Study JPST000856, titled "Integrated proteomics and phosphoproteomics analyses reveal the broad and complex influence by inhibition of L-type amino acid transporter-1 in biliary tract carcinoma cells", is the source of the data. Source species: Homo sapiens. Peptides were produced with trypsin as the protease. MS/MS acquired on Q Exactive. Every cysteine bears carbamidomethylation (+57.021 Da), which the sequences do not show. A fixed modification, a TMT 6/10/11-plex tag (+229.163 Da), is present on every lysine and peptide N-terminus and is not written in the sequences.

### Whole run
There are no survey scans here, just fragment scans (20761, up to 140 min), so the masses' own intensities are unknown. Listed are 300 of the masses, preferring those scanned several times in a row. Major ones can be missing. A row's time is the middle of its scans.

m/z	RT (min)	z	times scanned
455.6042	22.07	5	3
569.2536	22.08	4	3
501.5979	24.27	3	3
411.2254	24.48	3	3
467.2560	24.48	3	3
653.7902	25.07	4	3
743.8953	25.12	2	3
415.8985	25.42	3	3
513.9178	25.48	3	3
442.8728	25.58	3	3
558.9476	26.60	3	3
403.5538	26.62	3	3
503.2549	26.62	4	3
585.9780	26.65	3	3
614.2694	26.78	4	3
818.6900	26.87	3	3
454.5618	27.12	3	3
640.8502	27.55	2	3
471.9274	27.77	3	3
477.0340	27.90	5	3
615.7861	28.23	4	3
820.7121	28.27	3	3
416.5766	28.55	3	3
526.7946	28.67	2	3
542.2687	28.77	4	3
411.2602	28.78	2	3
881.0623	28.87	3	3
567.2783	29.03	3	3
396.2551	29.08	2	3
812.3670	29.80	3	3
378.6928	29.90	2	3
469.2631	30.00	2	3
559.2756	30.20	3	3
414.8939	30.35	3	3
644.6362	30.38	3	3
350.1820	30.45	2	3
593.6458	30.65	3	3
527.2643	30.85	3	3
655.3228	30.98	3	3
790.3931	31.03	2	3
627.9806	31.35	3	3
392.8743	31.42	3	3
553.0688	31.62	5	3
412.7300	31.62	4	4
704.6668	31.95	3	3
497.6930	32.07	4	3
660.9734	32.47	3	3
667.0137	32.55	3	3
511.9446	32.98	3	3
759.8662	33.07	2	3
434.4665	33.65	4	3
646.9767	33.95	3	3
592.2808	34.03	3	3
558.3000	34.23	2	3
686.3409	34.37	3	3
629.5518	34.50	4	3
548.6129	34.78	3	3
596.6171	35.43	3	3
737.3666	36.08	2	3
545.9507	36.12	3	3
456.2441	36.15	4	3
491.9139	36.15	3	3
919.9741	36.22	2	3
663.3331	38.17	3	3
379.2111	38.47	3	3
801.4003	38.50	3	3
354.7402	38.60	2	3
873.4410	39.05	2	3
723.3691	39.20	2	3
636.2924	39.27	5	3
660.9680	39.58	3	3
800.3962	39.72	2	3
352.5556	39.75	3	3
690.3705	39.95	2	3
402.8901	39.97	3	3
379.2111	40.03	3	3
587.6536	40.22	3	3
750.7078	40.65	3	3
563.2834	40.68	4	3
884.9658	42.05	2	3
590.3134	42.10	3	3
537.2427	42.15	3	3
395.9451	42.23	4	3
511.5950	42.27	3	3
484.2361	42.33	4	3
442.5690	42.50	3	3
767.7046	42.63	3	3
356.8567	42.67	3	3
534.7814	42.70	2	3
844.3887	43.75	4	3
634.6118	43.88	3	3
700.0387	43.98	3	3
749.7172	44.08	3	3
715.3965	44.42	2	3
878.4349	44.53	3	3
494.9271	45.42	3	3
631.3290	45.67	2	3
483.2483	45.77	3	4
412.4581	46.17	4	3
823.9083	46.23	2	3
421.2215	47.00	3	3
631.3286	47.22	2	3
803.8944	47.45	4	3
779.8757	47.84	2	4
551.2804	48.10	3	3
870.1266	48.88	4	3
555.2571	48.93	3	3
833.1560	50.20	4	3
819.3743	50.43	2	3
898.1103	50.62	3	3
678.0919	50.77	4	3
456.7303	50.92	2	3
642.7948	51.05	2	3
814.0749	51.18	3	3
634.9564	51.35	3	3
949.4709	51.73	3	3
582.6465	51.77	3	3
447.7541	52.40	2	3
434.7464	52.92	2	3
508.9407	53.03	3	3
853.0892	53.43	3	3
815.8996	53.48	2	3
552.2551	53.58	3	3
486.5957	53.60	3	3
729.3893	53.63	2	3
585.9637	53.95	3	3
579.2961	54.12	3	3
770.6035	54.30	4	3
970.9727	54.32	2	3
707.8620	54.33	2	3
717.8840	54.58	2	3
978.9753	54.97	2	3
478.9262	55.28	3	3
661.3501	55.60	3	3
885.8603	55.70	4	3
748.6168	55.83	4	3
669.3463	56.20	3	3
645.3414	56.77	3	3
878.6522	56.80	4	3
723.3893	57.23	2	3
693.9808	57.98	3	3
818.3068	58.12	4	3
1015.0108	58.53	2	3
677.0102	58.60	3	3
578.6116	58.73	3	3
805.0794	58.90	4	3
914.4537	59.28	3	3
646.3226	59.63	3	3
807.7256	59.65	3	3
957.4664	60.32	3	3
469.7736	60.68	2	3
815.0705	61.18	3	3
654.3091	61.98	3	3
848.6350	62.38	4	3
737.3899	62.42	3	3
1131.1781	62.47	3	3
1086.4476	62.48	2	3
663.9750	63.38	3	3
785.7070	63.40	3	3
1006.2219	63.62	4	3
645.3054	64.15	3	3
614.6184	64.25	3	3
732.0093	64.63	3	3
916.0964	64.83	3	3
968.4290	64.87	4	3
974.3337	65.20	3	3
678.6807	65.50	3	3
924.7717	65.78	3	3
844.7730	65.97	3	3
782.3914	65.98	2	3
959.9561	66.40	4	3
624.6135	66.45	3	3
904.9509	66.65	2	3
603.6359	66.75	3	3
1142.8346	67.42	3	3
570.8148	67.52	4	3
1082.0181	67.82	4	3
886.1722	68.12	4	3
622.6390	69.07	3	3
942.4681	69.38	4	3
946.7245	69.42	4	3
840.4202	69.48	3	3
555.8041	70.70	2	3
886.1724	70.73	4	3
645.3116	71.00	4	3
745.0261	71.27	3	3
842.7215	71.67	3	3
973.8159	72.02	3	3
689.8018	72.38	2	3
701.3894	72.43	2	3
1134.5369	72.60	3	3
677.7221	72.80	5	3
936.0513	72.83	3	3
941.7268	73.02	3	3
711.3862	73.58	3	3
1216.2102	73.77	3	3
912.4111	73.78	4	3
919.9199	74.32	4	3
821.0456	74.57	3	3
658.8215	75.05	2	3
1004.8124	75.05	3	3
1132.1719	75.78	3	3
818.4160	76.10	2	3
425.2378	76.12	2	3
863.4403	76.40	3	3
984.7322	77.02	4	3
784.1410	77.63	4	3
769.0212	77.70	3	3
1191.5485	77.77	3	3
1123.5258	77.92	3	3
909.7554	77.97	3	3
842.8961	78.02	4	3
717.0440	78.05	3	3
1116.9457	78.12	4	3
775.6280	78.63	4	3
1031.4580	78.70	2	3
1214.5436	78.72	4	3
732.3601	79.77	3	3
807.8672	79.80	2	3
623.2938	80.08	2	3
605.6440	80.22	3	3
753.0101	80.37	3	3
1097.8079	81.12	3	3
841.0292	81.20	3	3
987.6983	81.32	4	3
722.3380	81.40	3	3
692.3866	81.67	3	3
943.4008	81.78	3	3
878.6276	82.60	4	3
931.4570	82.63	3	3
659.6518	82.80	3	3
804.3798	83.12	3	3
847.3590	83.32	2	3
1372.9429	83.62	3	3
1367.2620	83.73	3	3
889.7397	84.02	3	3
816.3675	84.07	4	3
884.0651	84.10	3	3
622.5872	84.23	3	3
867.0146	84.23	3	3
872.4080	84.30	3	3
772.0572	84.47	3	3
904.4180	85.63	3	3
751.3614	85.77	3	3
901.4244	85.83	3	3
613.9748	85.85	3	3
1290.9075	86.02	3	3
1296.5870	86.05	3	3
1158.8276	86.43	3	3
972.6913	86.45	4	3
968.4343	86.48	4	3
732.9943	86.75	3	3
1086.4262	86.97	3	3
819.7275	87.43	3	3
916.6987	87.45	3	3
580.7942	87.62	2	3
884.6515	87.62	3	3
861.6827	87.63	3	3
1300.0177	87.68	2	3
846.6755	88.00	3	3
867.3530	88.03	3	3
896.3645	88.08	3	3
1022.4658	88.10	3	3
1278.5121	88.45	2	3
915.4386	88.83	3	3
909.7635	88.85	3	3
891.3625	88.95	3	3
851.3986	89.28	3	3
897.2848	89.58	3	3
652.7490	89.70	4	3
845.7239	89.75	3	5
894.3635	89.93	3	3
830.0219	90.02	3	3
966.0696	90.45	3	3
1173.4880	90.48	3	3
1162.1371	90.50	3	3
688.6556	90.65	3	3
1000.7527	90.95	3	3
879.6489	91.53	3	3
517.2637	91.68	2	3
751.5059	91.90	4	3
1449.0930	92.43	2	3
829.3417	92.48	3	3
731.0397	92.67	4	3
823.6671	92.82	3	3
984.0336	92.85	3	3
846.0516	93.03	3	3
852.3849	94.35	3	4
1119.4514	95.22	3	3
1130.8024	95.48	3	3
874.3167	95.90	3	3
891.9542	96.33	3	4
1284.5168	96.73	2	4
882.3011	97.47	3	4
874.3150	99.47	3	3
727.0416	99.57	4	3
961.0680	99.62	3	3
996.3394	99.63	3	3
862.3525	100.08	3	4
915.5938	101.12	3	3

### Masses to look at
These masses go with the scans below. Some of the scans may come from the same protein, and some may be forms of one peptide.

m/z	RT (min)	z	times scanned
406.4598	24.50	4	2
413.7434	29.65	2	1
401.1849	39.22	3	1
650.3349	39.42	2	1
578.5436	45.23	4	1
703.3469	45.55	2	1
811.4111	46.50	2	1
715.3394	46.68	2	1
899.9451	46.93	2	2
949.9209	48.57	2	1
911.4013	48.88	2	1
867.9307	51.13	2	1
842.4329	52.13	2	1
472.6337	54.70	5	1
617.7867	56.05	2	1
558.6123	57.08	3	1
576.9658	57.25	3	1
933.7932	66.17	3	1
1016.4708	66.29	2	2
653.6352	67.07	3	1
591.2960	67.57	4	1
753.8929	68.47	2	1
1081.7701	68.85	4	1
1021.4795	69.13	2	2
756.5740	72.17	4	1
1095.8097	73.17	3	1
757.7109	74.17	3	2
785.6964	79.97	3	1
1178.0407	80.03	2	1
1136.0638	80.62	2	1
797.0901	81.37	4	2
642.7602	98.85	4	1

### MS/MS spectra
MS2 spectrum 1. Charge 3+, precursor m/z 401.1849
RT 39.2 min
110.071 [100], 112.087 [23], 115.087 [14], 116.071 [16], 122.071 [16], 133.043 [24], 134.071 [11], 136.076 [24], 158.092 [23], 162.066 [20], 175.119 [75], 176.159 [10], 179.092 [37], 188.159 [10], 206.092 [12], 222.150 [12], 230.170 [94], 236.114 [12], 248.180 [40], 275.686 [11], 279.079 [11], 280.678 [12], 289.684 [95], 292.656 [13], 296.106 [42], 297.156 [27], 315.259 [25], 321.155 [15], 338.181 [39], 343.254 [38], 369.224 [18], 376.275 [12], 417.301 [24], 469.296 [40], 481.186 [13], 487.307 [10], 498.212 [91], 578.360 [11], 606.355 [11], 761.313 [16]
Sequence: LGS(ph)HCYR
Confidence: 0.99
Alternative assignments: nothing close
From: Solute carrier family 45 member 4 (SLC45A4, Q5BKX6)
Fragment matches: [(110.071, "Imm-H"), (112.087, "Imm-R-NH3"), (133.043, "Imm-C(cam)"), (136.076, "Imm-Y"), (158.092, "y1-NH3"), (175.119, "y1"), (230.170, "cleaved tag"), (315.259, "a1"), (321.155, "y2-NH3"), (338.181, "y2"), (343.254, "b1"), (469.296, "b3-H3PO4"), (481.186, "y3-NH3"), (498.212, "y3"), (606.355, "b4-H3PO4"), (761.313, "y6-H3PO4")]

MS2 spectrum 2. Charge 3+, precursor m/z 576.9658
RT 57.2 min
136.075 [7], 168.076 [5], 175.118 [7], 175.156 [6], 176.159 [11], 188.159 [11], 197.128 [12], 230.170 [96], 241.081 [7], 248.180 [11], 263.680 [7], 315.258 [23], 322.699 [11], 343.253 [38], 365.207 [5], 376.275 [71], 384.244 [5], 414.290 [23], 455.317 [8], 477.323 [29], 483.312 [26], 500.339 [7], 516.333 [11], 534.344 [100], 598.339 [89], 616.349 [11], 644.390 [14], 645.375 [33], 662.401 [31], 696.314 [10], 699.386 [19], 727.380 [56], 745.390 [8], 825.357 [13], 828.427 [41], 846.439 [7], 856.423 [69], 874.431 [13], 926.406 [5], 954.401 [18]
Sequence: IAS(ph)DEEIQGTK
Confidence: 0.99
Alternative assignments: nothing close
From: Palladin (PALLD, Q8WX93)
Fragment matches: [(230.170, "cleaved tag"), (315.258, "a1"), (322.699, "y4-H2O(2+)"), (343.253, "b1"), (376.275, "y1"), (414.290, "b2"), (477.323, "y2"), (483.312, "b3-H3PO4"), (516.333, "y3-H2O"), (534.344, "y3"), (598.339, "b4-H3PO4"), (644.390, "y4-H2O"), (645.375, "y4-NH3"), (662.401, "y4"), (696.314, "b4"), (727.380, "b5-H3PO4"), (825.357, "b5"), (856.423, "b6-H3PO4"), (926.406, "a6"), (954.401, "b6")]

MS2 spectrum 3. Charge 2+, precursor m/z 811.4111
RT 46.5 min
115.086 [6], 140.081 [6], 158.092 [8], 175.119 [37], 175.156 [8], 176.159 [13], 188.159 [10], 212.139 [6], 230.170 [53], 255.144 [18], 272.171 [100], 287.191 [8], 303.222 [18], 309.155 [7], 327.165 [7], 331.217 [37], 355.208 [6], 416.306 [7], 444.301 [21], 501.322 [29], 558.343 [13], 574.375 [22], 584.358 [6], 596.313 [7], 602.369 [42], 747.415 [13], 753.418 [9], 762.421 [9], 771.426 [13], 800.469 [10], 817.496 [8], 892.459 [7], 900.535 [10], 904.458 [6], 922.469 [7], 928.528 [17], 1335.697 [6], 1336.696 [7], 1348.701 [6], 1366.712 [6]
Sequence: TLGTPTQPGST(ph)PR
Confidence: 0.95
Alternative assignments: nothing close
From: Nucleoporin NUP35 (NUP35, Q8NFH5)
Fragment matches: [(158.092, "y1-NH3"), (175.119, "y1"), (230.170, "cleaved tag"), (255.144, "y2-NH3"), (272.171, "y2"), (303.222, "a1"), (309.155, "internal-PTQ-H2O"), (327.165, "internal-PTQ"), (331.217, "b1"), (355.208, "y3-H3PO4"), (416.306, "a2"), (444.301, "b2"), (501.322, "b3"), (574.375, "a4"), (584.358, "b4-H2O"), (596.313, "y6-H3PO4"), (602.369, "b4"), (762.421, "precursor-H3PO4(2+)"), (800.469, "b6"), (900.535, "a7"), (922.469, "y9-H3PO4"), (928.528, "b7")]

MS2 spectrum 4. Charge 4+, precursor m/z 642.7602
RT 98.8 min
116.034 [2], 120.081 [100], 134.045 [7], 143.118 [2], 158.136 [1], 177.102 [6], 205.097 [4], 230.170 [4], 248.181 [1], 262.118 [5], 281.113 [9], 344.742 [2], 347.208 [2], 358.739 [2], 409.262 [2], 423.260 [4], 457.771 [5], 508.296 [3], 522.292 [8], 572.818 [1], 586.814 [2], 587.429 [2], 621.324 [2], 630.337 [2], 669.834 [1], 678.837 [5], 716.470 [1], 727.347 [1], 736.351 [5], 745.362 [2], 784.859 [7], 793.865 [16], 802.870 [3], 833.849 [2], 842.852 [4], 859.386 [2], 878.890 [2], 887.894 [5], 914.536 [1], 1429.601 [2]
Sequence: KEES(ph)EES(ph)DDDMGFGLFD
Confidence: 0.99
Alternative assignments: nothing close
From: Large ribosomal subunit protein P2 (RPLP2, P05387) (or a close relative)
Fragment matches: [(116.034, "y1-H2O"), (120.081, "Imm-F"), (134.045, "y1"), (177.102, "internal-GF-CO"), (205.097, "internal-GF"), (230.170, "cleaved tag"), (262.118, "internal-GFG"), (281.113, "y2"), (358.739, "b2(2+)"), (423.260, "b3(2+)"), (457.771, "b4-H3PO4(2+)"), (522.292, "b5-H3PO4(2+)"), (586.814, "b6-H3PO4(2+)"), (587.429, "b1"), (716.470, "b2"), (842.852, "b10-H3PO4(2+)"), (914.536, "b4-H3PO4")]

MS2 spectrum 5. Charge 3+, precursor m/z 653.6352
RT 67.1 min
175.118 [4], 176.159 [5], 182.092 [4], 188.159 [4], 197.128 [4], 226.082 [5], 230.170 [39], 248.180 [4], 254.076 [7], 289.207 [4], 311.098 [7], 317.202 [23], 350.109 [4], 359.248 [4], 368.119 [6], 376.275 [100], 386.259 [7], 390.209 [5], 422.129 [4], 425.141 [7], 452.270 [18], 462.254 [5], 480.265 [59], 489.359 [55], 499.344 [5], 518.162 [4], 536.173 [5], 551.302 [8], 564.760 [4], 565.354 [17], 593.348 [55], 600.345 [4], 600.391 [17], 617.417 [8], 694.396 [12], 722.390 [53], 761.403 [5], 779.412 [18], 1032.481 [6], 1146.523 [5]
Sequence: SYLEGS(ph)S(ph)DNQLK
Confidence: 0.99
Alternative assignments: nothing close
From: Probable ATP-dependent RNA helicase DDX20 (DDX20, Q9UHI6)
Fragment matches: [(230.170, "cleaved tag"), (289.207, "a1"), (317.202, "b1"), (359.248, "y1-NH3"), (376.275, "y1"), (452.270, "a2"), (462.254, "b2-H2O"), (480.265, "b2"), (489.359, "y2"), (565.354, "a3"), (593.348, "b3"), (600.391, "y3-NH3"), (617.417, "y3"), (694.396, "a4"), (722.390, "b4"), (761.403, "b5-H2O"), (779.412, "b5")]

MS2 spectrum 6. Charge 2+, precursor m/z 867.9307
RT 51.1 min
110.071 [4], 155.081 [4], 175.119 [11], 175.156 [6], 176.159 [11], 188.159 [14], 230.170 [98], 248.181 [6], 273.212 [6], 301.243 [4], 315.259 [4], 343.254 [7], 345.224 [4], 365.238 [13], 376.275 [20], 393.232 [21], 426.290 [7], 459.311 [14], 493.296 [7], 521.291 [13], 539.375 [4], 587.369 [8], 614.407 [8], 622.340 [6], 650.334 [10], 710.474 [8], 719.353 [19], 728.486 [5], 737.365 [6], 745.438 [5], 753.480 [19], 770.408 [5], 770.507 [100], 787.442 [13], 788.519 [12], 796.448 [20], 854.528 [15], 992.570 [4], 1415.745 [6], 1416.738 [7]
Sequence: YQES(ph)PGIQM(ox)K
Confidence: 0.99
Alternative assignments: nothing close
From: Probable ATP-dependent RNA helicase DDX20 (DDX20, Q9UHI6)
Fragment matches: [(230.170, "cleaved tag"), (365.238, "a1"), (376.275, "y1"), (393.232, "b1"), (459.311, "y2-CH4SO"), (493.296, "a2"), (521.291, "b2"), (587.369, "y3-CH4SO"), (622.340, "a3"), (650.334, "b3"), (719.353, "b4-H3PO4"), (854.528, "y6-CH4SO")]

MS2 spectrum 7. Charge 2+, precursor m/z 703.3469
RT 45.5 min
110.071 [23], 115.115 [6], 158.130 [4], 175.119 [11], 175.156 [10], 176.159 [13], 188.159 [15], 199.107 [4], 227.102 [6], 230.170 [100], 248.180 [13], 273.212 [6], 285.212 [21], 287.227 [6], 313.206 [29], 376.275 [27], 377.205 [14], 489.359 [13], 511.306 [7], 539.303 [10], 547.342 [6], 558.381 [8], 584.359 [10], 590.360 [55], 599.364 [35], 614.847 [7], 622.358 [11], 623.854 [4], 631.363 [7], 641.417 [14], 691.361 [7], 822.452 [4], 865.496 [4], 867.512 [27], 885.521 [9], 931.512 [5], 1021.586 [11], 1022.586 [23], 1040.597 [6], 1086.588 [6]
Sequence: M(ox)PEM(ox)S(ph)IK
Confidence: 0.90
Alternative assignments: nothing close
From: Neuroblast differentiation-associated protein AHNAK (AHNAK, Q09666)
Fragment matches: [(230.170, "cleaved tag"), (376.275, "y1"), (377.205, "b1"), (489.359, "y2"), (539.303, "b3-CH4SO"), (558.381, "y3-H3PO4"), (931.512, "y6-H3PO4")]

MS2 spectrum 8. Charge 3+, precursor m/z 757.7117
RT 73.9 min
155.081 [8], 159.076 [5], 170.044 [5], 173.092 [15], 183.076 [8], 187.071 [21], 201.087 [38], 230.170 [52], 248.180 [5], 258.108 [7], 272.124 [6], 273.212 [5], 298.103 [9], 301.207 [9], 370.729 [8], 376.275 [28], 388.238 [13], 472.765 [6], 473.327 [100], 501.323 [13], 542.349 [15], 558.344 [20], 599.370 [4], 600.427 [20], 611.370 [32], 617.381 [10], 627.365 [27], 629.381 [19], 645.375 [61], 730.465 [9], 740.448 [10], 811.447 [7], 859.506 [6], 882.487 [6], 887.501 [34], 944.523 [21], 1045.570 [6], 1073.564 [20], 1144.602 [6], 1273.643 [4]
Sequence: ASLGSLEGEAEAEASS(ph)PK
Confidence: 0.95
Alternative assignments: nothing close
From: Neuroblast differentiation-associated protein AHNAK (AHNAK, Q09666)
Fragment matches: [(159.076, "internal-AS"), (173.092, "internal-EA-CO"), (183.076, "internal-EA-H2O"), (187.071, "internal-EG"), (201.087, "internal-EA"), (230.170, "cleaved tag"), (258.108, "internal-GEA"), (272.124, "internal-AEA"), (273.212, "a1"), (301.207, "b1"), (376.275, "y1"), (388.238, "b2"), (473.327, "y2"), (501.323, "b3"), (542.349, "y3-H3PO4"), (558.344, "b4"), (617.381, "a5"), (627.365, "b5-H2O"), (629.381, "y4-H3PO4"), (645.375, "b5"), (740.448, "b6-H2O"), (859.506, "a7"), (887.501, "b7"), (944.523, "b8"), (1045.570, "a9"), (1073.564, "b9"), (1144.602, "b10"), (1273.643, "b11")]

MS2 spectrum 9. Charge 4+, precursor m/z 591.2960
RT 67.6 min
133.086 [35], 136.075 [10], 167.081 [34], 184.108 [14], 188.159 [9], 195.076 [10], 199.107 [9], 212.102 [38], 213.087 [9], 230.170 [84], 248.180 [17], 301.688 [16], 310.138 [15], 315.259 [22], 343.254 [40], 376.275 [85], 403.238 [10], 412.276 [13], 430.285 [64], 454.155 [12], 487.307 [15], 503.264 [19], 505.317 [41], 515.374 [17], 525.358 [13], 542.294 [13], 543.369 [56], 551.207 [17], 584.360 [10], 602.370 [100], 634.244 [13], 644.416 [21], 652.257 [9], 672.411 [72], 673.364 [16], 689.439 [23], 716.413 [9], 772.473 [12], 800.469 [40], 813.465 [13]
Sequence: ISLEQPPN(deam)GS(ph)DTPNPEK
Confidence: 0.35
Alternative assignments: ISLEQPPNGSDT(ph)PNPEK at M+1 [0.35]; ISLEQPPNGS(ph)DTPNPEK at M+1 [0.15]
From: Probable ATP-dependent RNA helicase DDX20 (DDX20, Q9UHI6)
Fragment matches under the best match: [(184.108, "internal-PN-CO"), (199.107, "internal-TP"), (212.102, "internal-PN"), (213.087, "internal-PN(deam)"), (230.170, "cleaved tag"), (301.688, "y3(2+)"), (310.138, "internal-PPN(deam)"), (315.259, "a1"), (343.254, "b1"), (376.275, "y1"), (412.276, "b2-H2O"), (430.285, "b2"), (487.307, "y2-H2O"), (505.317, "y2"), (515.374, "a3"), (525.358, "b3-H2O"), (543.369, "b3"), (584.360, "y3-H2O"), (602.370, "y3"), (644.416, "a4"), (672.411, "b4"), (716.413, "y4"), (772.473, "a5"), (800.469, "b5"), (813.465, "y5")]

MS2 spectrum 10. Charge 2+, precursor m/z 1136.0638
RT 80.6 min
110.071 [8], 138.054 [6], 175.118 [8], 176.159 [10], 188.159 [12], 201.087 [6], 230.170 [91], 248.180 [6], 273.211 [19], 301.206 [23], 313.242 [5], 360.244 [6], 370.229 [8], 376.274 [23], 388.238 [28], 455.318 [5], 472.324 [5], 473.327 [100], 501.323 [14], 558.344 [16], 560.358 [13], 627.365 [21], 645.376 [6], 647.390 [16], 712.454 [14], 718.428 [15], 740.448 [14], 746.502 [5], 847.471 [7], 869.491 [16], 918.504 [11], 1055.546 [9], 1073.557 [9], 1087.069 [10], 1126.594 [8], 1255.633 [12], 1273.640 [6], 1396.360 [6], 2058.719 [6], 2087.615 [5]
Same neutral mass as scan 8, at another charge, but 7 min later. A modification may sit on another residue here, which would move the fragments between the two sites. Recurring here: scan 8's b1, b2, b3, b4, y1 and y2.
Sequence: ASLGS(ph)LEGEAEAEASSPK
Confidence: 0.99
Alternative assignments: nothing close
From: Neuroblast differentiation-associated protein AHNAK (AHNAK, Q09666)
Fragment matches: [(201.087, "internal-EA"), (230.170, "cleaved tag"), (273.211, "a1"), (301.206, "b1"), (360.244, "a2"), (370.229, "b2-H2O"), (376.274, "y1"), (388.238, "b2"), (455.318, "y2-H2O"), (473.327, "y2"), (501.323, "b3"), (558.344, "b4"), (560.358, "y3"), (627.365, "b5-H3PO4"), (647.390, "y4"), (718.428, "y5"), (740.448, "b6-H3PO4"), (847.471, "y6"), (869.491, "b7-H3PO4"), (918.504, "y7"), (1055.546, "b9-H3PO4"), (1087.069, "precursor-H3PO4(2+)"), (1126.594, "b10-H3PO4"), (1255.633, "b11-H3PO4")]

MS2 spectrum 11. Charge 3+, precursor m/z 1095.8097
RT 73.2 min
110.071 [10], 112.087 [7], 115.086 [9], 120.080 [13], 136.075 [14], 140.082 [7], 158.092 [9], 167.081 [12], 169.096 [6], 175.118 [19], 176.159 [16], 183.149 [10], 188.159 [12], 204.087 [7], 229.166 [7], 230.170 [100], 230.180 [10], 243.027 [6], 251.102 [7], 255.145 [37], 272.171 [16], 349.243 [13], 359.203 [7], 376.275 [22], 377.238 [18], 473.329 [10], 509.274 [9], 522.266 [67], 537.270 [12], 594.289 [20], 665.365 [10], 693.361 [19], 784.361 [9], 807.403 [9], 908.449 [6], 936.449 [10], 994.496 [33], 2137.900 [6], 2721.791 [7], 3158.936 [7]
Sequence: FCGVNETENEDNTNRDS(ph)PIFDYSPR
Confidence: 0.70
Alternative assignments: FCGVNET(ph)ENEDNTNRDSPIFDYSPR [0.20]; FCGVNETENEDNT(ph)NRDSPIFDYSPR [0.05]
Positional isomers that this scan does not fully resolve.
From: Dystonin (DST, Q03001)
Fragment matches under the best match: [(112.087, "Imm-R-NH3"), (120.080, "Imm-F"), (136.075, "Imm-Y"), (158.092, "y1-NH3"), (175.118, "y1"), (230.170, "cleaved tag"), (251.102, "internal-YS"), (255.145, "y2-NH3"), (272.171, "y2"), (349.243, "a1"), (359.203, "y3"), (377.238, "b1"), (509.274, "a2"), (522.266, "y4"), (537.270, "b2"), (594.289, "b3"), (665.365, "a4"), (693.361, "b4"), (784.361, "y6"), (807.403, "b5"), (908.449, "a6"), (936.449, "b6"), (994.496, "y8")]

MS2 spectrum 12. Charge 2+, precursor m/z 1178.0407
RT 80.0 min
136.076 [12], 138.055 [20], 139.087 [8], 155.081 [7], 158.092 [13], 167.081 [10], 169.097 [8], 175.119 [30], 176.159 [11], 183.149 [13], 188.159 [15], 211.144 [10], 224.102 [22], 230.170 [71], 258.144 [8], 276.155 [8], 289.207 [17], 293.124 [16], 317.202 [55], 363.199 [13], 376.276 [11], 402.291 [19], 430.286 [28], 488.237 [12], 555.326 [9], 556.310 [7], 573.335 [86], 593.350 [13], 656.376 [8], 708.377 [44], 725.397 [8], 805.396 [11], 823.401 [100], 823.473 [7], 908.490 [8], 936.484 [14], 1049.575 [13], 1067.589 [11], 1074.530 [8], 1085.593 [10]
Sequence: SIYDDISS(ph)PGLGST(ph)PLTSR
Confidence: 0.55
Alternative assignments: SIYDDIS(ph)S(ph)PGLGSTPLTSR [0.20]; SIYDDIS(ph)SPGLGST(ph)PLTSR [0.20]
Positional isomers that this scan does not fully resolve.
From: Nucleoporin NUP35 (NUP35, Q8NFH5)
Fragment matches under the best match: [(136.076, "Imm-Y"), (155.081, "internal-PG"), (158.092, "y1-NH3"), (175.119, "y1"), (183.149, "internal-PL-CO"), (211.144, "internal-PL"), (230.170, "cleaved tag"), (258.144, "internal-LGS"), (289.207, "a1"), (317.202, "b1"), (363.199, "y3"), (402.291, "a2"), (430.286, "b2"), (555.326, "y5-H2O"), (556.310, "y5-NH3"), (573.335, "y5"), (593.350, "b3"), (656.376, "y6-H3PO4"), (708.377, "b4"), (805.396, "b5-H2O"), (823.401, "b5"), (908.490, "a6"), (936.484, "b6"), (1067.589, "y11-H3PO4")]

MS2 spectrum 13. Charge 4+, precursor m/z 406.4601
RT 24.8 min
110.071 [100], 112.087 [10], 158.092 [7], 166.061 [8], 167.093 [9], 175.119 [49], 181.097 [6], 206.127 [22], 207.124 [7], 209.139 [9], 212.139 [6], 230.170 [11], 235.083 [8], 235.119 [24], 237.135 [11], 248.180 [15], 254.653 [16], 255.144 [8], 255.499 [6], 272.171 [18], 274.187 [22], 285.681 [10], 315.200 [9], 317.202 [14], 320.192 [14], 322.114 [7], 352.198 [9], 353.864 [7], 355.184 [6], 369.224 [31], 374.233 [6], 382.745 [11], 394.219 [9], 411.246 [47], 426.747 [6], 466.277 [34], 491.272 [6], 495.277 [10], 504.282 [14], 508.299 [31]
Sequence: SPRS(ph)PSGHPHVR
Confidence: 0.90
Alternative assignments: SPRSPS(ph)GHPHVR [0.05]
Positional isomers that this scan does not fully resolve.
From: Palladin (PALLD, Q8WX93)
Fragment matches under the best match: [(110.071, "Imm-H"), (112.087, "Imm-R-NH3"), (158.092, "y1-NH3"), (175.119, "y1"), (206.127, "y3(2+)"), (207.124, "internal-HP-CO"), (209.139, "internal-HV-CO"), (230.170, "cleaved tag"), (235.119, "internal-HP"), (237.135, "internal-HV"), (254.653, "y4(2+)"), (274.187, "y2"), (285.681, "b3(2+)"), (317.202, "b1"), (320.192, "b4-H3PO4(2+)"), (394.219, "y3-NH3"), (411.246, "y3"), (491.272, "y4-NH3"), (508.299, "y4")]

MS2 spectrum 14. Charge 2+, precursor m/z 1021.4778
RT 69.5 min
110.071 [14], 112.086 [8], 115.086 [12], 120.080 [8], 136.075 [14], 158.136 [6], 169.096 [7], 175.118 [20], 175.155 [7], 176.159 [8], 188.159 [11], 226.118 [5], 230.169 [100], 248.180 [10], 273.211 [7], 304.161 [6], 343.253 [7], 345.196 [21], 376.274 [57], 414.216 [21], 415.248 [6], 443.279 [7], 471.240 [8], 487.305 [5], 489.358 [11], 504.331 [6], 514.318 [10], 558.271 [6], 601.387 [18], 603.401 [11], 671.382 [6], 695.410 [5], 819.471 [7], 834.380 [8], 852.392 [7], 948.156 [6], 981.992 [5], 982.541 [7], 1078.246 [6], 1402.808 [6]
Sequence: DS(ph)GSFEQYSENIK
Confidence: 0.95
Alternative assignments: DSGS(ph)FEQYSENIK [0.05]
Positional isomers that this scan does not fully resolve.
From: Abnormal spindle-like microcephaly-associated protein (ASPM, Q8IZT6)
Fragment matches under the best match: [(120.080, "Imm-F"), (136.075, "Imm-Y"), (230.169, "cleaved tag"), (345.196, "b1"), (376.274, "y1"), (414.216, "b2-H3PO4"), (471.240, "b3-H3PO4"), (489.358, "y2"), (558.271, "b4-H3PO4"), (603.401, "y3"), (819.471, "y5"), (834.380, "b6-H3PO4"), (982.541, "y6")]

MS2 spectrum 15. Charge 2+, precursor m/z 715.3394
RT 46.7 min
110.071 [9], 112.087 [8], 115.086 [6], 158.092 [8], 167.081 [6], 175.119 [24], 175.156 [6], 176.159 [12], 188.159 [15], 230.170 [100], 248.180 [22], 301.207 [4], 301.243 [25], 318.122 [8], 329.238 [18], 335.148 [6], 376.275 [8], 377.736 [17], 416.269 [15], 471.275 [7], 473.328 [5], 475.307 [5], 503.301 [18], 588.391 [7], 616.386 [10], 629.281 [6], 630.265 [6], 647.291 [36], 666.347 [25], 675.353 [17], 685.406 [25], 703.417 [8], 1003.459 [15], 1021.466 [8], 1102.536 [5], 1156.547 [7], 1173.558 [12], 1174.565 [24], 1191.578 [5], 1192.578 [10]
Sequence: VSSLS(ph)PSQCR
Confidence: 0.98
Alternative assignments: nothing close
From: Thrombospondin type-1 domain-containing protein 1 (THSD1, Q9NS62)
Fragment matches: [(112.087, "Imm-R-NH3"), (158.092, "y1-NH3"), (175.119, "y1"), (230.170, "cleaved tag"), (301.243, "a1"), (318.122, "y2-NH3"), (329.238, "b1"), (335.148, "y2"), (416.269, "b2"), (475.307, "a3"), (503.301, "b3"), (588.391, "a4"), (616.386, "b4"), (629.281, "y5-H2O"), (630.265, "y5-NH3"), (647.291, "y5"), (666.347, "precursor-H3PO4(2+)"), (685.406, "b5-H3PO4"), (1003.459, "y9-H3PO4")]

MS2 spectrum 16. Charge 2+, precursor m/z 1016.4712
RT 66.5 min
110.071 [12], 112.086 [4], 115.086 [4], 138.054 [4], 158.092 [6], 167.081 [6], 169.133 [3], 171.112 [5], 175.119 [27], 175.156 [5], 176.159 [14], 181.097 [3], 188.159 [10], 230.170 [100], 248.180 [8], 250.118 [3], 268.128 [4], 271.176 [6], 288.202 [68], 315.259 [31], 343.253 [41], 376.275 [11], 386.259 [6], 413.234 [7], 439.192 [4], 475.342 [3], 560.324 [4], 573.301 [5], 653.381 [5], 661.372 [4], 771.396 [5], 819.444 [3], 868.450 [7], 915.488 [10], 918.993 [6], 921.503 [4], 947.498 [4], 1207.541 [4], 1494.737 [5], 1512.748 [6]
Sequence: LPSGS(ph)GAAS(ph)PTGSAVDIR
Confidence: 0.50
Alternative assignments: LPS(ph)GSGAAS(ph)PTGSAVDIR [0.35]
Positional isomers that this scan does not fully resolve.
From: Neuroblast differentiation-associated protein AHNAK (AHNAK, Q09666)
Fragment matches under the best match: [(112.086, "Imm-R-NH3"), (158.092, "y1-NH3"), (171.112, "internal-AV"), (175.119, "y1"), (230.170, "cleaved tag"), (271.176, "y2-NH3"), (288.202, "y2"), (315.259, "a1"), (343.253, "b1"), (653.381, "b5-H3PO4"), (915.488, "y9"), (1207.541, "y12-NH3")]

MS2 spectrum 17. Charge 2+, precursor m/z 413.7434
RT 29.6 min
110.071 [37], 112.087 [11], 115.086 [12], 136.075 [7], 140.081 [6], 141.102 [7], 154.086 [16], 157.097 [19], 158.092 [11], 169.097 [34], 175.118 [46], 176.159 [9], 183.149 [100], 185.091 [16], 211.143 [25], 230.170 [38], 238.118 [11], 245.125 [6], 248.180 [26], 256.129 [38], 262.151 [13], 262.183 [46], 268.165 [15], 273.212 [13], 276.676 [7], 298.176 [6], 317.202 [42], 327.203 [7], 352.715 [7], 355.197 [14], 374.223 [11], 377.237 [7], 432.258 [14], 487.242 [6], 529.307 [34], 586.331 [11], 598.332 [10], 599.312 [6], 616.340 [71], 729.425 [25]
Sequence: no confident match

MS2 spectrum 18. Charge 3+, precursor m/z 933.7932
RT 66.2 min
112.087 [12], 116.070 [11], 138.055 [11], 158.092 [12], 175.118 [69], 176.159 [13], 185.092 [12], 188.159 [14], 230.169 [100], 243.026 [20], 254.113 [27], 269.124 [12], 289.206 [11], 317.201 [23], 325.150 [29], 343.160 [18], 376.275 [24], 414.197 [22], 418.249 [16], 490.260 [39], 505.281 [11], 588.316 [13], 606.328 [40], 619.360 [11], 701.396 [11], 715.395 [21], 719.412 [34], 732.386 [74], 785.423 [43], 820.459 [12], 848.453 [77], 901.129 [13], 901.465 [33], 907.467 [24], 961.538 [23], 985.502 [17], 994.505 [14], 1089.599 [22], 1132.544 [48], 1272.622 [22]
Sequence: STSTLEIQPSRAS(ph)PTSDIESVER
Confidence: 0.98
Alternative assignments: nothing close
From: DDB1- and CUL4-associated factor 5 (DCAF5, Q96JK2)
Fragment matches: [(112.087, "Imm-R-NH3"), (158.092, "y1-NH3"), (175.118, "y1"), (185.092, "internal-PS"), (230.169, "cleaved tag"), (289.206, "a1"), (317.201, "b1"), (418.249, "b2"), (490.260, "y4"), (505.281, "b3"), (588.316, "b4-H2O"), (606.328, "b4"), (701.396, "b5-H2O"), (715.395, "b11(2+)"), (719.412, "b5"), (732.386, "y6"), (785.423, "b13-H3PO4(2+)"), (820.459, "a6"), (848.453, "b6"), (901.129, "precursor-H3PO4(3+)"), (901.465, "precursor-H3PO4(3+) isotope"), (961.538, "b7"), (985.502, "b17-H3PO4(2+)"), (1089.599, "b8"), (1132.544, "y10")]

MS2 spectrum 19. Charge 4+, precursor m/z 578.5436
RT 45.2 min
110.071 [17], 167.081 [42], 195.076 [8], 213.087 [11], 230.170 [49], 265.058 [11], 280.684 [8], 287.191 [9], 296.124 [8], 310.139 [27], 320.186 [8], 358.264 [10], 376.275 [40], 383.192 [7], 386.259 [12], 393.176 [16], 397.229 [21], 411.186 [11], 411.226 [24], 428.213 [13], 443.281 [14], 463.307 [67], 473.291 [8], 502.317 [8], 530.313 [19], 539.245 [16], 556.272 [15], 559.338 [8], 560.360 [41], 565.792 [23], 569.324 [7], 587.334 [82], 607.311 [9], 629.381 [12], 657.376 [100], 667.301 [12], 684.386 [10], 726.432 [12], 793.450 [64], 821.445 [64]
Sequence: GVGSGPHPPDTQQPS(ph)PSK
Confidence: 0.95
Alternative assignments: nothing close
From: Tensin-3 (TNS3, Q68CZ2)
Fragment matches: [(110.071, "Imm-H"), (213.087, "internal-PD"), (230.170, "cleaved tag"), (265.058, "internal-PS(ph)"), (280.684, "y3(2+)"), (287.191, "b1"), (310.139, "internal-PPD"), (358.264, "a2"), (376.275, "y1"), (386.259, "b2"), (411.186, "internal-PPDT"), (411.226, "b7(2+)"), (443.281, "b3"), (463.307, "y2"), (502.317, "a4"), (530.313, "b4"), (539.245, "internal-PPDTQ"), (559.338, "a5"), (560.360, "y3"), (565.792, "b10(2+)"), (569.324, "b5-H2O"), (587.334, "b5"), (607.311, "b11-H2O(2+)"), (629.381, "y4-H3PO4"), (667.301, "internal-PPDTQQ"), (684.386, "b6"), (726.432, "y5-H3PO4"), (793.450, "a7"), (821.445, "b7")]

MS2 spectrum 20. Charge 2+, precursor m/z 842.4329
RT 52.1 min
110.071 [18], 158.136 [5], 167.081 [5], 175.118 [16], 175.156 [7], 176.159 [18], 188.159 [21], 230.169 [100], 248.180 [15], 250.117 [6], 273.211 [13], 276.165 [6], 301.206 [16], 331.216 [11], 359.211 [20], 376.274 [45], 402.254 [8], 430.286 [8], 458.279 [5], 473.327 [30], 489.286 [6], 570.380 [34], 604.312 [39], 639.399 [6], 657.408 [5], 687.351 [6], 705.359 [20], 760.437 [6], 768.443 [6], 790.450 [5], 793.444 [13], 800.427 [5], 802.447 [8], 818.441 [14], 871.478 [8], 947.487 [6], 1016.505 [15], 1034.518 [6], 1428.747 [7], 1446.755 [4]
Sequence: ATSDTLES(ph)PPK
Confidence: 0.99
Alternative assignments: nothing close
From: Ubiquitin carboxyl-terminal hydrolase 1 (USP1, O94782)
Fragment matches: [(230.169, "cleaved tag"), (273.211, "a1"), (301.206, "b1"), (376.274, "y1"), (402.254, "b2"), (473.327, "y2"), (489.286, "b3"), (570.380, "y3"), (604.312, "b4"), (639.399, "y4-H3PO4"), (687.351, "b5-H2O"), (705.359, "b5"), (768.443, "y5-H3PO4"), (790.450, "a6"), (793.444, "precursor-H3PO4(2+)"), (800.427, "b6-H2O"), (818.441, "b6"), (947.487, "b7"), (1016.505, "b8-H3PO4")]

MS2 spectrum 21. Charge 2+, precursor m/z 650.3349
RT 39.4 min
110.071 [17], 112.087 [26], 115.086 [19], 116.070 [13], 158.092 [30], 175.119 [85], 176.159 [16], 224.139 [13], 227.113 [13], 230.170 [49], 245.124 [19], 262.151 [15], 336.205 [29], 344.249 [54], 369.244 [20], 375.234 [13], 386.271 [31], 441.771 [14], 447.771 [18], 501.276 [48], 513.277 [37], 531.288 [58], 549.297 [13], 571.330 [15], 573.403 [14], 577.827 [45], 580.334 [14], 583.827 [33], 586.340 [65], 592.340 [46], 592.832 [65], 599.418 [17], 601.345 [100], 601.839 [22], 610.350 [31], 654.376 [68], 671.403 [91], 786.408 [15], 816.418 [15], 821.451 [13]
Sequence: RLGDSS(ph)LSR
Confidence: 0.75
Alternative assignments: RLGDS(ph)SLSR [0.25]
Positional isomers that this scan does not fully resolve.
From: Eukaryotic translation initiation factor 3 subunit A (EIF3A, Q14152)
Fragment matches under the best match: [(112.087, "Imm-R-NH3"), (158.092, "y1-NH3"), (175.119, "y1"), (230.170, "cleaved tag"), (245.124, "y2-NH3"), (262.151, "y2"), (336.205, "b4(2+)"), (375.234, "y3"), (386.271, "b1"), (531.288, "y5-H3PO4"), (601.345, "precursor-H3PO4(2+)"), (654.376, "b4-NH3"), (671.403, "b4"), (816.418, "y8-H3PO4")]

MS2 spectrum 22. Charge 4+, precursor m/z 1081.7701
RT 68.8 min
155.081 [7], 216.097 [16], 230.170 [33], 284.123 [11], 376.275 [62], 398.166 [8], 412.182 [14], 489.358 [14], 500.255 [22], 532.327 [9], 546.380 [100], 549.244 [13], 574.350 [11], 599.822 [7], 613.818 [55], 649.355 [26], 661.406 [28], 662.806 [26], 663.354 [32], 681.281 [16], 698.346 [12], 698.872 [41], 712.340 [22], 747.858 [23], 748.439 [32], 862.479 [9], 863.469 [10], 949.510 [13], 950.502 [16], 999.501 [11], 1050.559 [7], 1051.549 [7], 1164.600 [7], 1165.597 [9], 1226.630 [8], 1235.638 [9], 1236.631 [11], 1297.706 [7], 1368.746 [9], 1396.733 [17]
Sequence: STRPGS(ph)SDINVAPGEQGPDQEETNTLVANTSNSN(deam)GLK
Confidence: 0.90
Alternative assignments: nothing close
From: Proton-coupled zinc antiporter SLC30A1 (SLC30A1, Q9Y6M5)
Fragment matches: [(155.081, "internal-PG"), (216.097, "internal-TN"), (230.170, "cleaved tag"), (284.123, "internal-PGE"), (376.275, "y1"), (398.166, "internal-QGPD"), (412.182, "internal-PGEQ"), (489.358, "y2"), (500.255, "b8-H3PO4(2+)"), (546.380, "y3"), (549.244, "b8(2+)"), (574.350, "b3"), (613.818, "b10-H3PO4(2+)"), (661.406, "y4"), (662.806, "b10(2+)"), (663.354, "b11-H3PO4(2+)"), (698.872, "b12-H3PO4(2+)"), (712.340, "b11(2+)"), (747.858, "b12(2+)"), (748.439, "y5"), (862.479, "y6"), (949.510, "y7"), (999.501, "b8-H3PO4"), (1050.559, "y8"), (1164.600, "y9"), (1165.597, "y9 isotope"), (1226.630, "b10-H3PO4"), (1235.638, "y10"), (1236.631, "y10 isotope"), (1396.733, "b12-H3PO4")]

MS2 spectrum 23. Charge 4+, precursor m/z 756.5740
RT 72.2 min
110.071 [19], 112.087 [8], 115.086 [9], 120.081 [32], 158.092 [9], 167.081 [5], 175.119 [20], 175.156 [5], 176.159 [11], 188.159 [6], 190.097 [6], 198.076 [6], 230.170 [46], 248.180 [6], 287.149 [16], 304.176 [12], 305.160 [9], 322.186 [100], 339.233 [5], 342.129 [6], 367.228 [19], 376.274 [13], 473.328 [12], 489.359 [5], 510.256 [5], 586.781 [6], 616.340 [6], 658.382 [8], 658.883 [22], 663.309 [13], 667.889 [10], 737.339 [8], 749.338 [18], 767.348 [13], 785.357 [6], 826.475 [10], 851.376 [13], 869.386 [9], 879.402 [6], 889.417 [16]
Sequence: HS(ph)SEDFRFPPEDFRHS(ph)PEDFR
Confidence: 0.50
Alternative assignments: HSS(ph)EDFRFPPEDFRHS(ph)PEDFR [0.40]
Positional isomers that this scan does not fully resolve.
From: RNA-binding protein 12B (RBM12B, Q8IXT5)
Fragment matches under the best match: [(110.071, "Imm-H"), (112.087, "Imm-R-NH3"), (120.081, "Imm-F"), (158.092, "y1-NH3"), (175.119, "y1"), (230.170, "cleaved tag"), (304.176, "y2-H2O"), (305.160, "y2-NH3"), (322.186, "y2"), (339.233, "a1"), (342.129, "internal-PED"), (367.228, "b1"), (586.781, "y9-H3PO4(2+)"), (663.309, "y5"), (767.348, "b5-H3PO4"), (869.386, "y7-H3PO4"), (879.402, "y14-H3PO4(2+)")]

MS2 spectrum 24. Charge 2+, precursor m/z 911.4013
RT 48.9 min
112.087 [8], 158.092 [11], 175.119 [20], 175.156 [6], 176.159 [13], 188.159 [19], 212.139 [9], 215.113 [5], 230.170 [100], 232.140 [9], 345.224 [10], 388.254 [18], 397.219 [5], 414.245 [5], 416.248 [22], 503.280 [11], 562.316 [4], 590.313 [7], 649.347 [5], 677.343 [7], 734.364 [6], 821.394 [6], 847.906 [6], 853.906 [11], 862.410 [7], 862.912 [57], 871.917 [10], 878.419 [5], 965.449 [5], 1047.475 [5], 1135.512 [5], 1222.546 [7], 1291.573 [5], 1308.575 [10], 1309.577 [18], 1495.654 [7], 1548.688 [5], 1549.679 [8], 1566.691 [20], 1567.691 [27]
Sequence: WSSSGSGSGSGSGS(ph)LGR
Confidence: 0.75
Alternative assignments: WSSSGSGSGS(ph)GSGSLGR [0.10]; WSSSGSGSGSGS(ph)GSLGR [0.10]
Positional isomers that this scan does not fully resolve.
From: Palmitoyltransferase ZDHHC18 (ZDHHC18, Q9NUE0)
Fragment matches under the best match: [(112.087, "Imm-R-NH3"), (158.092, "y1-NH3"), (175.119, "y1"), (215.113, "y2-NH3"), (230.170, "cleaved tag"), (232.140, "y2"), (345.224, "y3"), (388.254, "a1"), (414.245, "y4-H3PO4"), (416.248, "b1"), (503.280, "b2"), (562.316, "a3"), (590.313, "b3"), (649.347, "a4"), (677.343, "b4"), (734.364, "b5"), (821.394, "b6"), (862.410, "precursor-H3PO4(2+)"), (878.419, "b7"), (965.449, "b8"), (1047.475, "y13-H3PO4"), (1308.575, "y16-H3PO4")]

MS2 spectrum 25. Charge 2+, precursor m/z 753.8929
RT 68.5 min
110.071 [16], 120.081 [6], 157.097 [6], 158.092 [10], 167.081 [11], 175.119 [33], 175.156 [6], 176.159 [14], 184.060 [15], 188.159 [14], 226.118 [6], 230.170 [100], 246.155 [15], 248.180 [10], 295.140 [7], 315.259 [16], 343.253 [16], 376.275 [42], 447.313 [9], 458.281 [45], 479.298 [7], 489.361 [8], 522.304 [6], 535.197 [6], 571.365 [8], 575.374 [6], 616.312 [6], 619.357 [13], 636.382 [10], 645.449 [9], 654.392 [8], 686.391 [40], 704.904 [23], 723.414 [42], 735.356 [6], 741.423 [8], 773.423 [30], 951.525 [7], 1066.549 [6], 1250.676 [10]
Sequence: LDIDSPPIT(ph)AR
Confidence: 0.85
Alternative assignments: LDIDS(ph)PPITAR [0.10]
Positional isomers that this scan does not fully resolve.
From: Pyruvate kinase PKM (PKM, P14618)
Fragment matches under the best match: [(158.092, "y1-NH3"), (175.119, "y1"), (230.170, "cleaved tag"), (246.155, "y2"), (315.259, "a1"), (343.253, "b1"), (458.281, "b2"), (571.365, "b3"), (636.382, "y6-H3PO4"), (686.391, "b4"), (704.904, "precursor-H3PO4(2+)"), (723.414, "y7-H3PO4"), (773.423, "b5"), (951.525, "y9-H3PO4"), (1066.549, "y10-H3PO4")]

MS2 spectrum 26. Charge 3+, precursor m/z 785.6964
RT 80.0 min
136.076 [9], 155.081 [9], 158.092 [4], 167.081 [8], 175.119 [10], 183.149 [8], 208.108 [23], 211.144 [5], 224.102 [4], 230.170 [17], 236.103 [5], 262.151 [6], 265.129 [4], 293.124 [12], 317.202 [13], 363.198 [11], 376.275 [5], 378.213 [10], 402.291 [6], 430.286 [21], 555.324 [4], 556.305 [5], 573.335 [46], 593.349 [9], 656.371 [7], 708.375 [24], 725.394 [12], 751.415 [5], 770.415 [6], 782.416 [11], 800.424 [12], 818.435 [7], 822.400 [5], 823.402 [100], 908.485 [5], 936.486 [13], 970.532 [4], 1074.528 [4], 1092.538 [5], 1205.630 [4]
Sequence: SIYDDISS(ph)PGLGST(ph)PLTSR
Confidence: 0.75
Alternative assignments: SIYDDIS(ph)SPGLGST(ph)PLTSR [0.20]
Positional isomers that this scan does not fully resolve.
From: Nucleoporin NUP35 (NUP35, Q8NFH5)
Fragment matches under the best match: [(136.076, "Imm-Y"), (155.081, "internal-PG"), (158.092, "y1-NH3"), (175.119, "y1"), (183.149, "internal-PL-CO"), (211.144, "internal-PL"), (230.170, "cleaved tag"), (262.151, "y2"), (317.202, "b1"), (363.198, "y3"), (402.291, "a2"), (430.286, "b2"), (555.324, "y5-H2O"), (556.305, "y5-NH3"), (573.335, "y5"), (593.349, "b3"), (656.371, "y6-H3PO4"), (708.375, "b4"), (800.424, "y8-H3PO4"), (823.402, "b5"), (908.485, "a6"), (936.486, "b6"), (970.532, "y10-H3PO4"), (1092.538, "b8-H3PO4")]

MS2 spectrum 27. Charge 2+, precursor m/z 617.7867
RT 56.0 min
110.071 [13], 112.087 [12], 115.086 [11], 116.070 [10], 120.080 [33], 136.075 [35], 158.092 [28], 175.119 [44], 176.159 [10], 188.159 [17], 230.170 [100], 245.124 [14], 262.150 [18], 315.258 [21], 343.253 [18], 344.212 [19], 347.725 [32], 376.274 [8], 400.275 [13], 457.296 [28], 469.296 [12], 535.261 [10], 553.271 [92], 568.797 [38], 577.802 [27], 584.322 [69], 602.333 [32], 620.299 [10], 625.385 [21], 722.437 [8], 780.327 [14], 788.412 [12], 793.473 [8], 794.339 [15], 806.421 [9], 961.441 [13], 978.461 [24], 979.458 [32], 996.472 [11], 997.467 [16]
Sequence: LGS(ph)DFGSSR
Confidence: 0.90
Alternative assignments: nothing close
Fragment matches: [(112.087, "Imm-R-NH3"), (120.080, "Imm-F"), (158.092, "y1-NH3"), (175.119, "y1"), (230.170, "cleaved tag"), (245.124, "y2-NH3"), (262.150, "y2"), (315.258, "a1"), (343.253, "b1"), (400.275, "b2"), (469.296, "b3-H3PO4"), (535.261, "y5-H2O"), (553.271, "y5"), (568.797, "precursor-H3PO4(2+)"), (584.322, "b4-H3PO4"), (788.412, "b6-H3PO4"), (794.339, "y8-H3PO4")]

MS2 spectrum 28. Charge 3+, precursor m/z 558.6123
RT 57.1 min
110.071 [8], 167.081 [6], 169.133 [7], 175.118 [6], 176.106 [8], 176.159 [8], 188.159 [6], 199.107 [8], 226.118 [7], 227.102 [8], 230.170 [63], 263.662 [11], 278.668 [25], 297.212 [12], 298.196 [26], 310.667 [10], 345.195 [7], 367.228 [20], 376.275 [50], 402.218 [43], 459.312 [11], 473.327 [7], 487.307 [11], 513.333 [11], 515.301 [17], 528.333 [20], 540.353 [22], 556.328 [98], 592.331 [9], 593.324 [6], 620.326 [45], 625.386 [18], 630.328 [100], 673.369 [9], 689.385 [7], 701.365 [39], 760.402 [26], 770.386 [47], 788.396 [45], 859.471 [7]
Sequence: GDLDASVPS(ph)M(ox)K
Confidence: 0.99
Alternative assignments: nothing close
From: Neuroblast differentiation-associated protein AHNAK (AHNAK, Q09666)
Fragment matches: [(230.170, "cleaved tag"), (345.195, "y4-H3PO4(2+)"), (376.275, "y1"), (402.218, "b2"), (459.312, "y2-CH4SO"), (487.307, "a3"), (515.301, "b3"), (592.331, "y3-H3PO4"), (630.328, "b4"), (673.369, "a5"), (689.385, "y4-H3PO4"), (701.365, "b5"), (760.402, "a6"), (770.386, "b6-H2O"), (788.396, "b6")]

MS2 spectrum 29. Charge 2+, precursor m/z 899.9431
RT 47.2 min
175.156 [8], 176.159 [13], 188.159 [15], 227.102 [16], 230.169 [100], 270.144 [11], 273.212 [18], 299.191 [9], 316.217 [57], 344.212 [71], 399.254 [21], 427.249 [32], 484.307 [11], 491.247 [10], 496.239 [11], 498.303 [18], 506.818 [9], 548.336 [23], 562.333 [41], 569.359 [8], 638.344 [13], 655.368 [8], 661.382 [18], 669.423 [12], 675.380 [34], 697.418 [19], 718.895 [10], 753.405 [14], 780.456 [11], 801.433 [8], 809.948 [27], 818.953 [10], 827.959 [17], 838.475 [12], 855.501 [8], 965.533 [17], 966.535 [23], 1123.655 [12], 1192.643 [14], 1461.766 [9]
Sequence: NM(ox)PNKQPES(ph)SL
Confidence: 0.30
Alternative assignments: NM(ox)PNKQPESS(ph)L [0.30]
Positional isomers that this scan does not fully resolve.
From: Proton-coupled zinc antiporter SLC30A1 (SLC30A1, Q9Y6M5), if the peptide is right
Fragment matches under the best match: [(230.169, "cleaved tag"), (316.217, "a1"), (344.212, "b1"), (427.249, "b2-CH4SO"), (491.247, "b2"), (638.344, "b4-CH4SO"), (1123.655, "b6-CH4SO")]

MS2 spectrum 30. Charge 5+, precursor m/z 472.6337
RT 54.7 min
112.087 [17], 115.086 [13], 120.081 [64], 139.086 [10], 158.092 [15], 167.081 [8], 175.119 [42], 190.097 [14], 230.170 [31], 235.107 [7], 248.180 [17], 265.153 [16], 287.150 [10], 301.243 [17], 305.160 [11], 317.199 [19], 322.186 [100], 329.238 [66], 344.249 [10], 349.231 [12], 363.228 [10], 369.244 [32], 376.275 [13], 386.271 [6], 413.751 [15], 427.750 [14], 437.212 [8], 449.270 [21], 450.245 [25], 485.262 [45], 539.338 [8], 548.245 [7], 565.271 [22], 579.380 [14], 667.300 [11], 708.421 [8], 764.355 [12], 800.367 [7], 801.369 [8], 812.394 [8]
Sequence: RPLEEDFRRS(ph)PTEDFR
Confidence: 0.99
Alternative assignments: nothing close
From: RNA-binding protein 12B (RBM12B, Q8IXT5)
Fragment matches: [(112.087, "Imm-R-NH3"), (120.081, "Imm-F"), (158.092, "y1-NH3"), (175.119, "y1"), (230.170, "cleaved tag"), (305.160, "y2-NH3"), (322.186, "y2"), (363.228, "b4(2+)"), (386.271, "b1"), (427.750, "b5(2+)"), (437.212, "y3"), (485.262, "b6(2+)"), (548.245, "y4-H2O"), (579.380, "b3-NH3"), (667.300, "y5"), (708.421, "b4-NH3"), (764.355, "y6")]

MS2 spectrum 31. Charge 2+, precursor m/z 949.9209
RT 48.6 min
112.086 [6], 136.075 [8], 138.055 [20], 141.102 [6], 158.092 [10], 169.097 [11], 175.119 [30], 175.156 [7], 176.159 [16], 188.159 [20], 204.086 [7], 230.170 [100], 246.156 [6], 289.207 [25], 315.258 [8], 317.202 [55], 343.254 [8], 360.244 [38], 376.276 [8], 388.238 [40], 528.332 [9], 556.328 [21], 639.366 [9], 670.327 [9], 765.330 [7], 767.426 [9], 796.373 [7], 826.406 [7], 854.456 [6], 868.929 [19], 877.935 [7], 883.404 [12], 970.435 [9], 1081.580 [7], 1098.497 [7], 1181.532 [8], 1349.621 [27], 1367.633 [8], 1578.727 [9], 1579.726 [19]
Sequence: SAPAM(ox)QSSGS(ph)FNYAR
Confidence: 0.90
Alternative assignments: SAPAM(ox)QSS(ph)GSFNYAR [0.10]
Positional isomers that this scan does not fully resolve.
From: Palladin (PALLD, Q8WX93)
Fragment matches under the best match: [(112.086, "Imm-R-NH3"), (136.075, "Imm-Y"), (141.102, "internal-AP-CO"), (158.092, "y1-NH3"), (169.097, "internal-AP"), (175.119, "y1"), (230.170, "cleaved tag"), (246.156, "y2"), (289.207, "a1"), (317.202, "b1"), (360.244, "a2"), (388.238, "b2"), (528.332, "a4"), (556.328, "b4"), (639.366, "b5-CH4SO"), (670.327, "y5"), (767.426, "b6-CH4SO"), (796.373, "y7-H3PO4"), (854.456, "b7-CH4SO"), (883.404, "y8-H3PO4"), (970.435, "y9-H3PO4"), (1098.497, "y10-H3PO4")]

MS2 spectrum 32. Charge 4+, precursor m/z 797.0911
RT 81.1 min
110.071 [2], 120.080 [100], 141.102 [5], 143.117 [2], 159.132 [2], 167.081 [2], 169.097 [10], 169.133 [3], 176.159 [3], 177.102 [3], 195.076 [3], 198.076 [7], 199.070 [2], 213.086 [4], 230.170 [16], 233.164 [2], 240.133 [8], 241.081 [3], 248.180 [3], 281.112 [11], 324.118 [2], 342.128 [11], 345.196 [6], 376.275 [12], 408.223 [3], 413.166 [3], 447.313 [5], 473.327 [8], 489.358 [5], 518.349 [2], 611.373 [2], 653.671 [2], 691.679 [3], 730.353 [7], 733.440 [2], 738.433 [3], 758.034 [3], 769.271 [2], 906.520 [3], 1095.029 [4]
Sequence: DEKKEES(ph)EES(ph)DDDM(ox)GFGLFD
Confidence: 0.60
Alternative assignments: nothing close
From: Large ribosomal subunit protein P2 (RPLP2, P05387), if the peptide is right
Fragment matches: [(120.080, "Imm-F"), (230.170, "cleaved tag"), (281.112, "y2"), (345.196, "b1")]

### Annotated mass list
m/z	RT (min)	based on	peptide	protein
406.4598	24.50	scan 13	SPRS(ph)PSGHPHVR (site uncertain)	PALLD
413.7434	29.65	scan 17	unlabelled	-
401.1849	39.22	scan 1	LGS(ph)HCYR	SLC45A4
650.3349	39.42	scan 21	RLGDSS(ph)LSR (site uncertain)	EIF3A
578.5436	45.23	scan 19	GVGSGPHPPDTQQPS(ph)PSK	TNS3
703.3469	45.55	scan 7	M(ox)PEM(ox)S(ph)IK	AHNAK
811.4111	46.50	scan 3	TLGTPTQPGST(ph)PR	NUP35
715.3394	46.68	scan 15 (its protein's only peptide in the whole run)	VSSLS(ph)PSQCR	THSD1 (rests on one peptide)
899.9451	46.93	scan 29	NM(ox)PNKQPES(ph)SL (only a guess)	SLC30A1, if the peptide is right
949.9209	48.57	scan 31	SAPAM(ox)QSSGS(ph)FNYAR (site uncertain)	PALLD
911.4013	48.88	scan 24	WSSSGSGSGSGSGS(ph)LGR (site uncertain)	ZDHHC18
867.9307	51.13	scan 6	YQES(ph)PGIQM(ox)K	DDX20
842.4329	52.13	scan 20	ATSDTLES(ph)PPK	USP1
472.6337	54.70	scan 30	RPLEEDFRRS(ph)PTEDFR	RBM12B
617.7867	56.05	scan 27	LGS(ph)DFGSSR	-
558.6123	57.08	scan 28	GDLDASVPS(ph)M(ox)K	AHNAK
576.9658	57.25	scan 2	IAS(ph)DEEIQGTK	PALLD
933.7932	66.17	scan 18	STSTLEIQPSRAS(ph)PTSDIESVER	DCAF5
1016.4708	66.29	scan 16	LPSGS(ph)GAAS(ph)PTGSAVDIR (site uncertain)	AHNAK
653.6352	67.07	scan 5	SYLEGS(ph)S(ph)DNQLK	DDX20
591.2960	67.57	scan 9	ISLEQPPN(deam)GS(ph)DTPNPEK (modification uncertain)	DDX20
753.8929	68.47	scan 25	LDIDSPPIT(ph)AR (site uncertain)	PKM
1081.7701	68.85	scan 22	STRPGS(ph)SDINVAPGEQGPDQEETNTLVANTSNSN(deam)GLK	SLC30A1
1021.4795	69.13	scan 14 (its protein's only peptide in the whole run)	DS(ph)GSFEQYSENIK (site uncertain)	ASPM (rests on one peptide)
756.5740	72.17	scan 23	HS(ph)SEDFRFPPEDFRHS(ph)PEDFR (site uncertain)	RBM12B
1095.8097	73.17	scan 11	FCGVNETENEDNTNRDS(ph)PIFDYSPR (site uncertain)	DST
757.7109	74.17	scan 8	ASLGSLEGEAEAEASS(ph)PK	AHNAK
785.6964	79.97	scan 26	SIYDDISS(ph)PGLGST(ph)PLTSR (site uncertain)	NUP35
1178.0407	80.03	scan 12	SIYDDISS(ph)PGLGST(ph)PLTSR (site uncertain)	NUP35
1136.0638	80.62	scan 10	ASLGS(ph)LEGEAEAEASSPK	AHNAK
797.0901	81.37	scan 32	DEKKEES(ph)EES(ph)DDDM(ox)GFGLFD (uncertain)	RPLP2, if the peptide is right
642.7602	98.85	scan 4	KEES(ph)EES(ph)DDDMGFGLFD	RPLP2 (or a close relative)

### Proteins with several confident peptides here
- Scans 2, 13 and 31: 3 peptides of Palladin (PALLD, Q8WX93). These scans cover residues 719-733, 891-901 and 1101-1112 of its 1383 residues.
- Scans 3, 12 and 26: 2 peptides of Nucleoporin NUP35 (NUP35, Q8NFH5). These scans cover residues 93-111 and 270-282 of its 326 residues.
- Scans 5, 6 and 9: 3 peptides of Probable ATP-dependent RNA helicase DDX20 (DDX20, Q9UHI6). These scans cover residues 672-683 and 694-720 of its 824 residues.
- Scans 7, 8, 10, 16 and 28: 4 peptides of Neuroblast differentiation-associated protein AHNAK (AHNAK, Q09666). These scans cover residues 208-225, 1441-1447, 5313-5323 and 5748-5765 of its 5890 residues.
- Scans 23 and 30: 2 peptides of RNA-binding protein 12B (RBM12B, Q8IXT5). These scans cover residues 560-580 and 629-644 of its 1001 residues.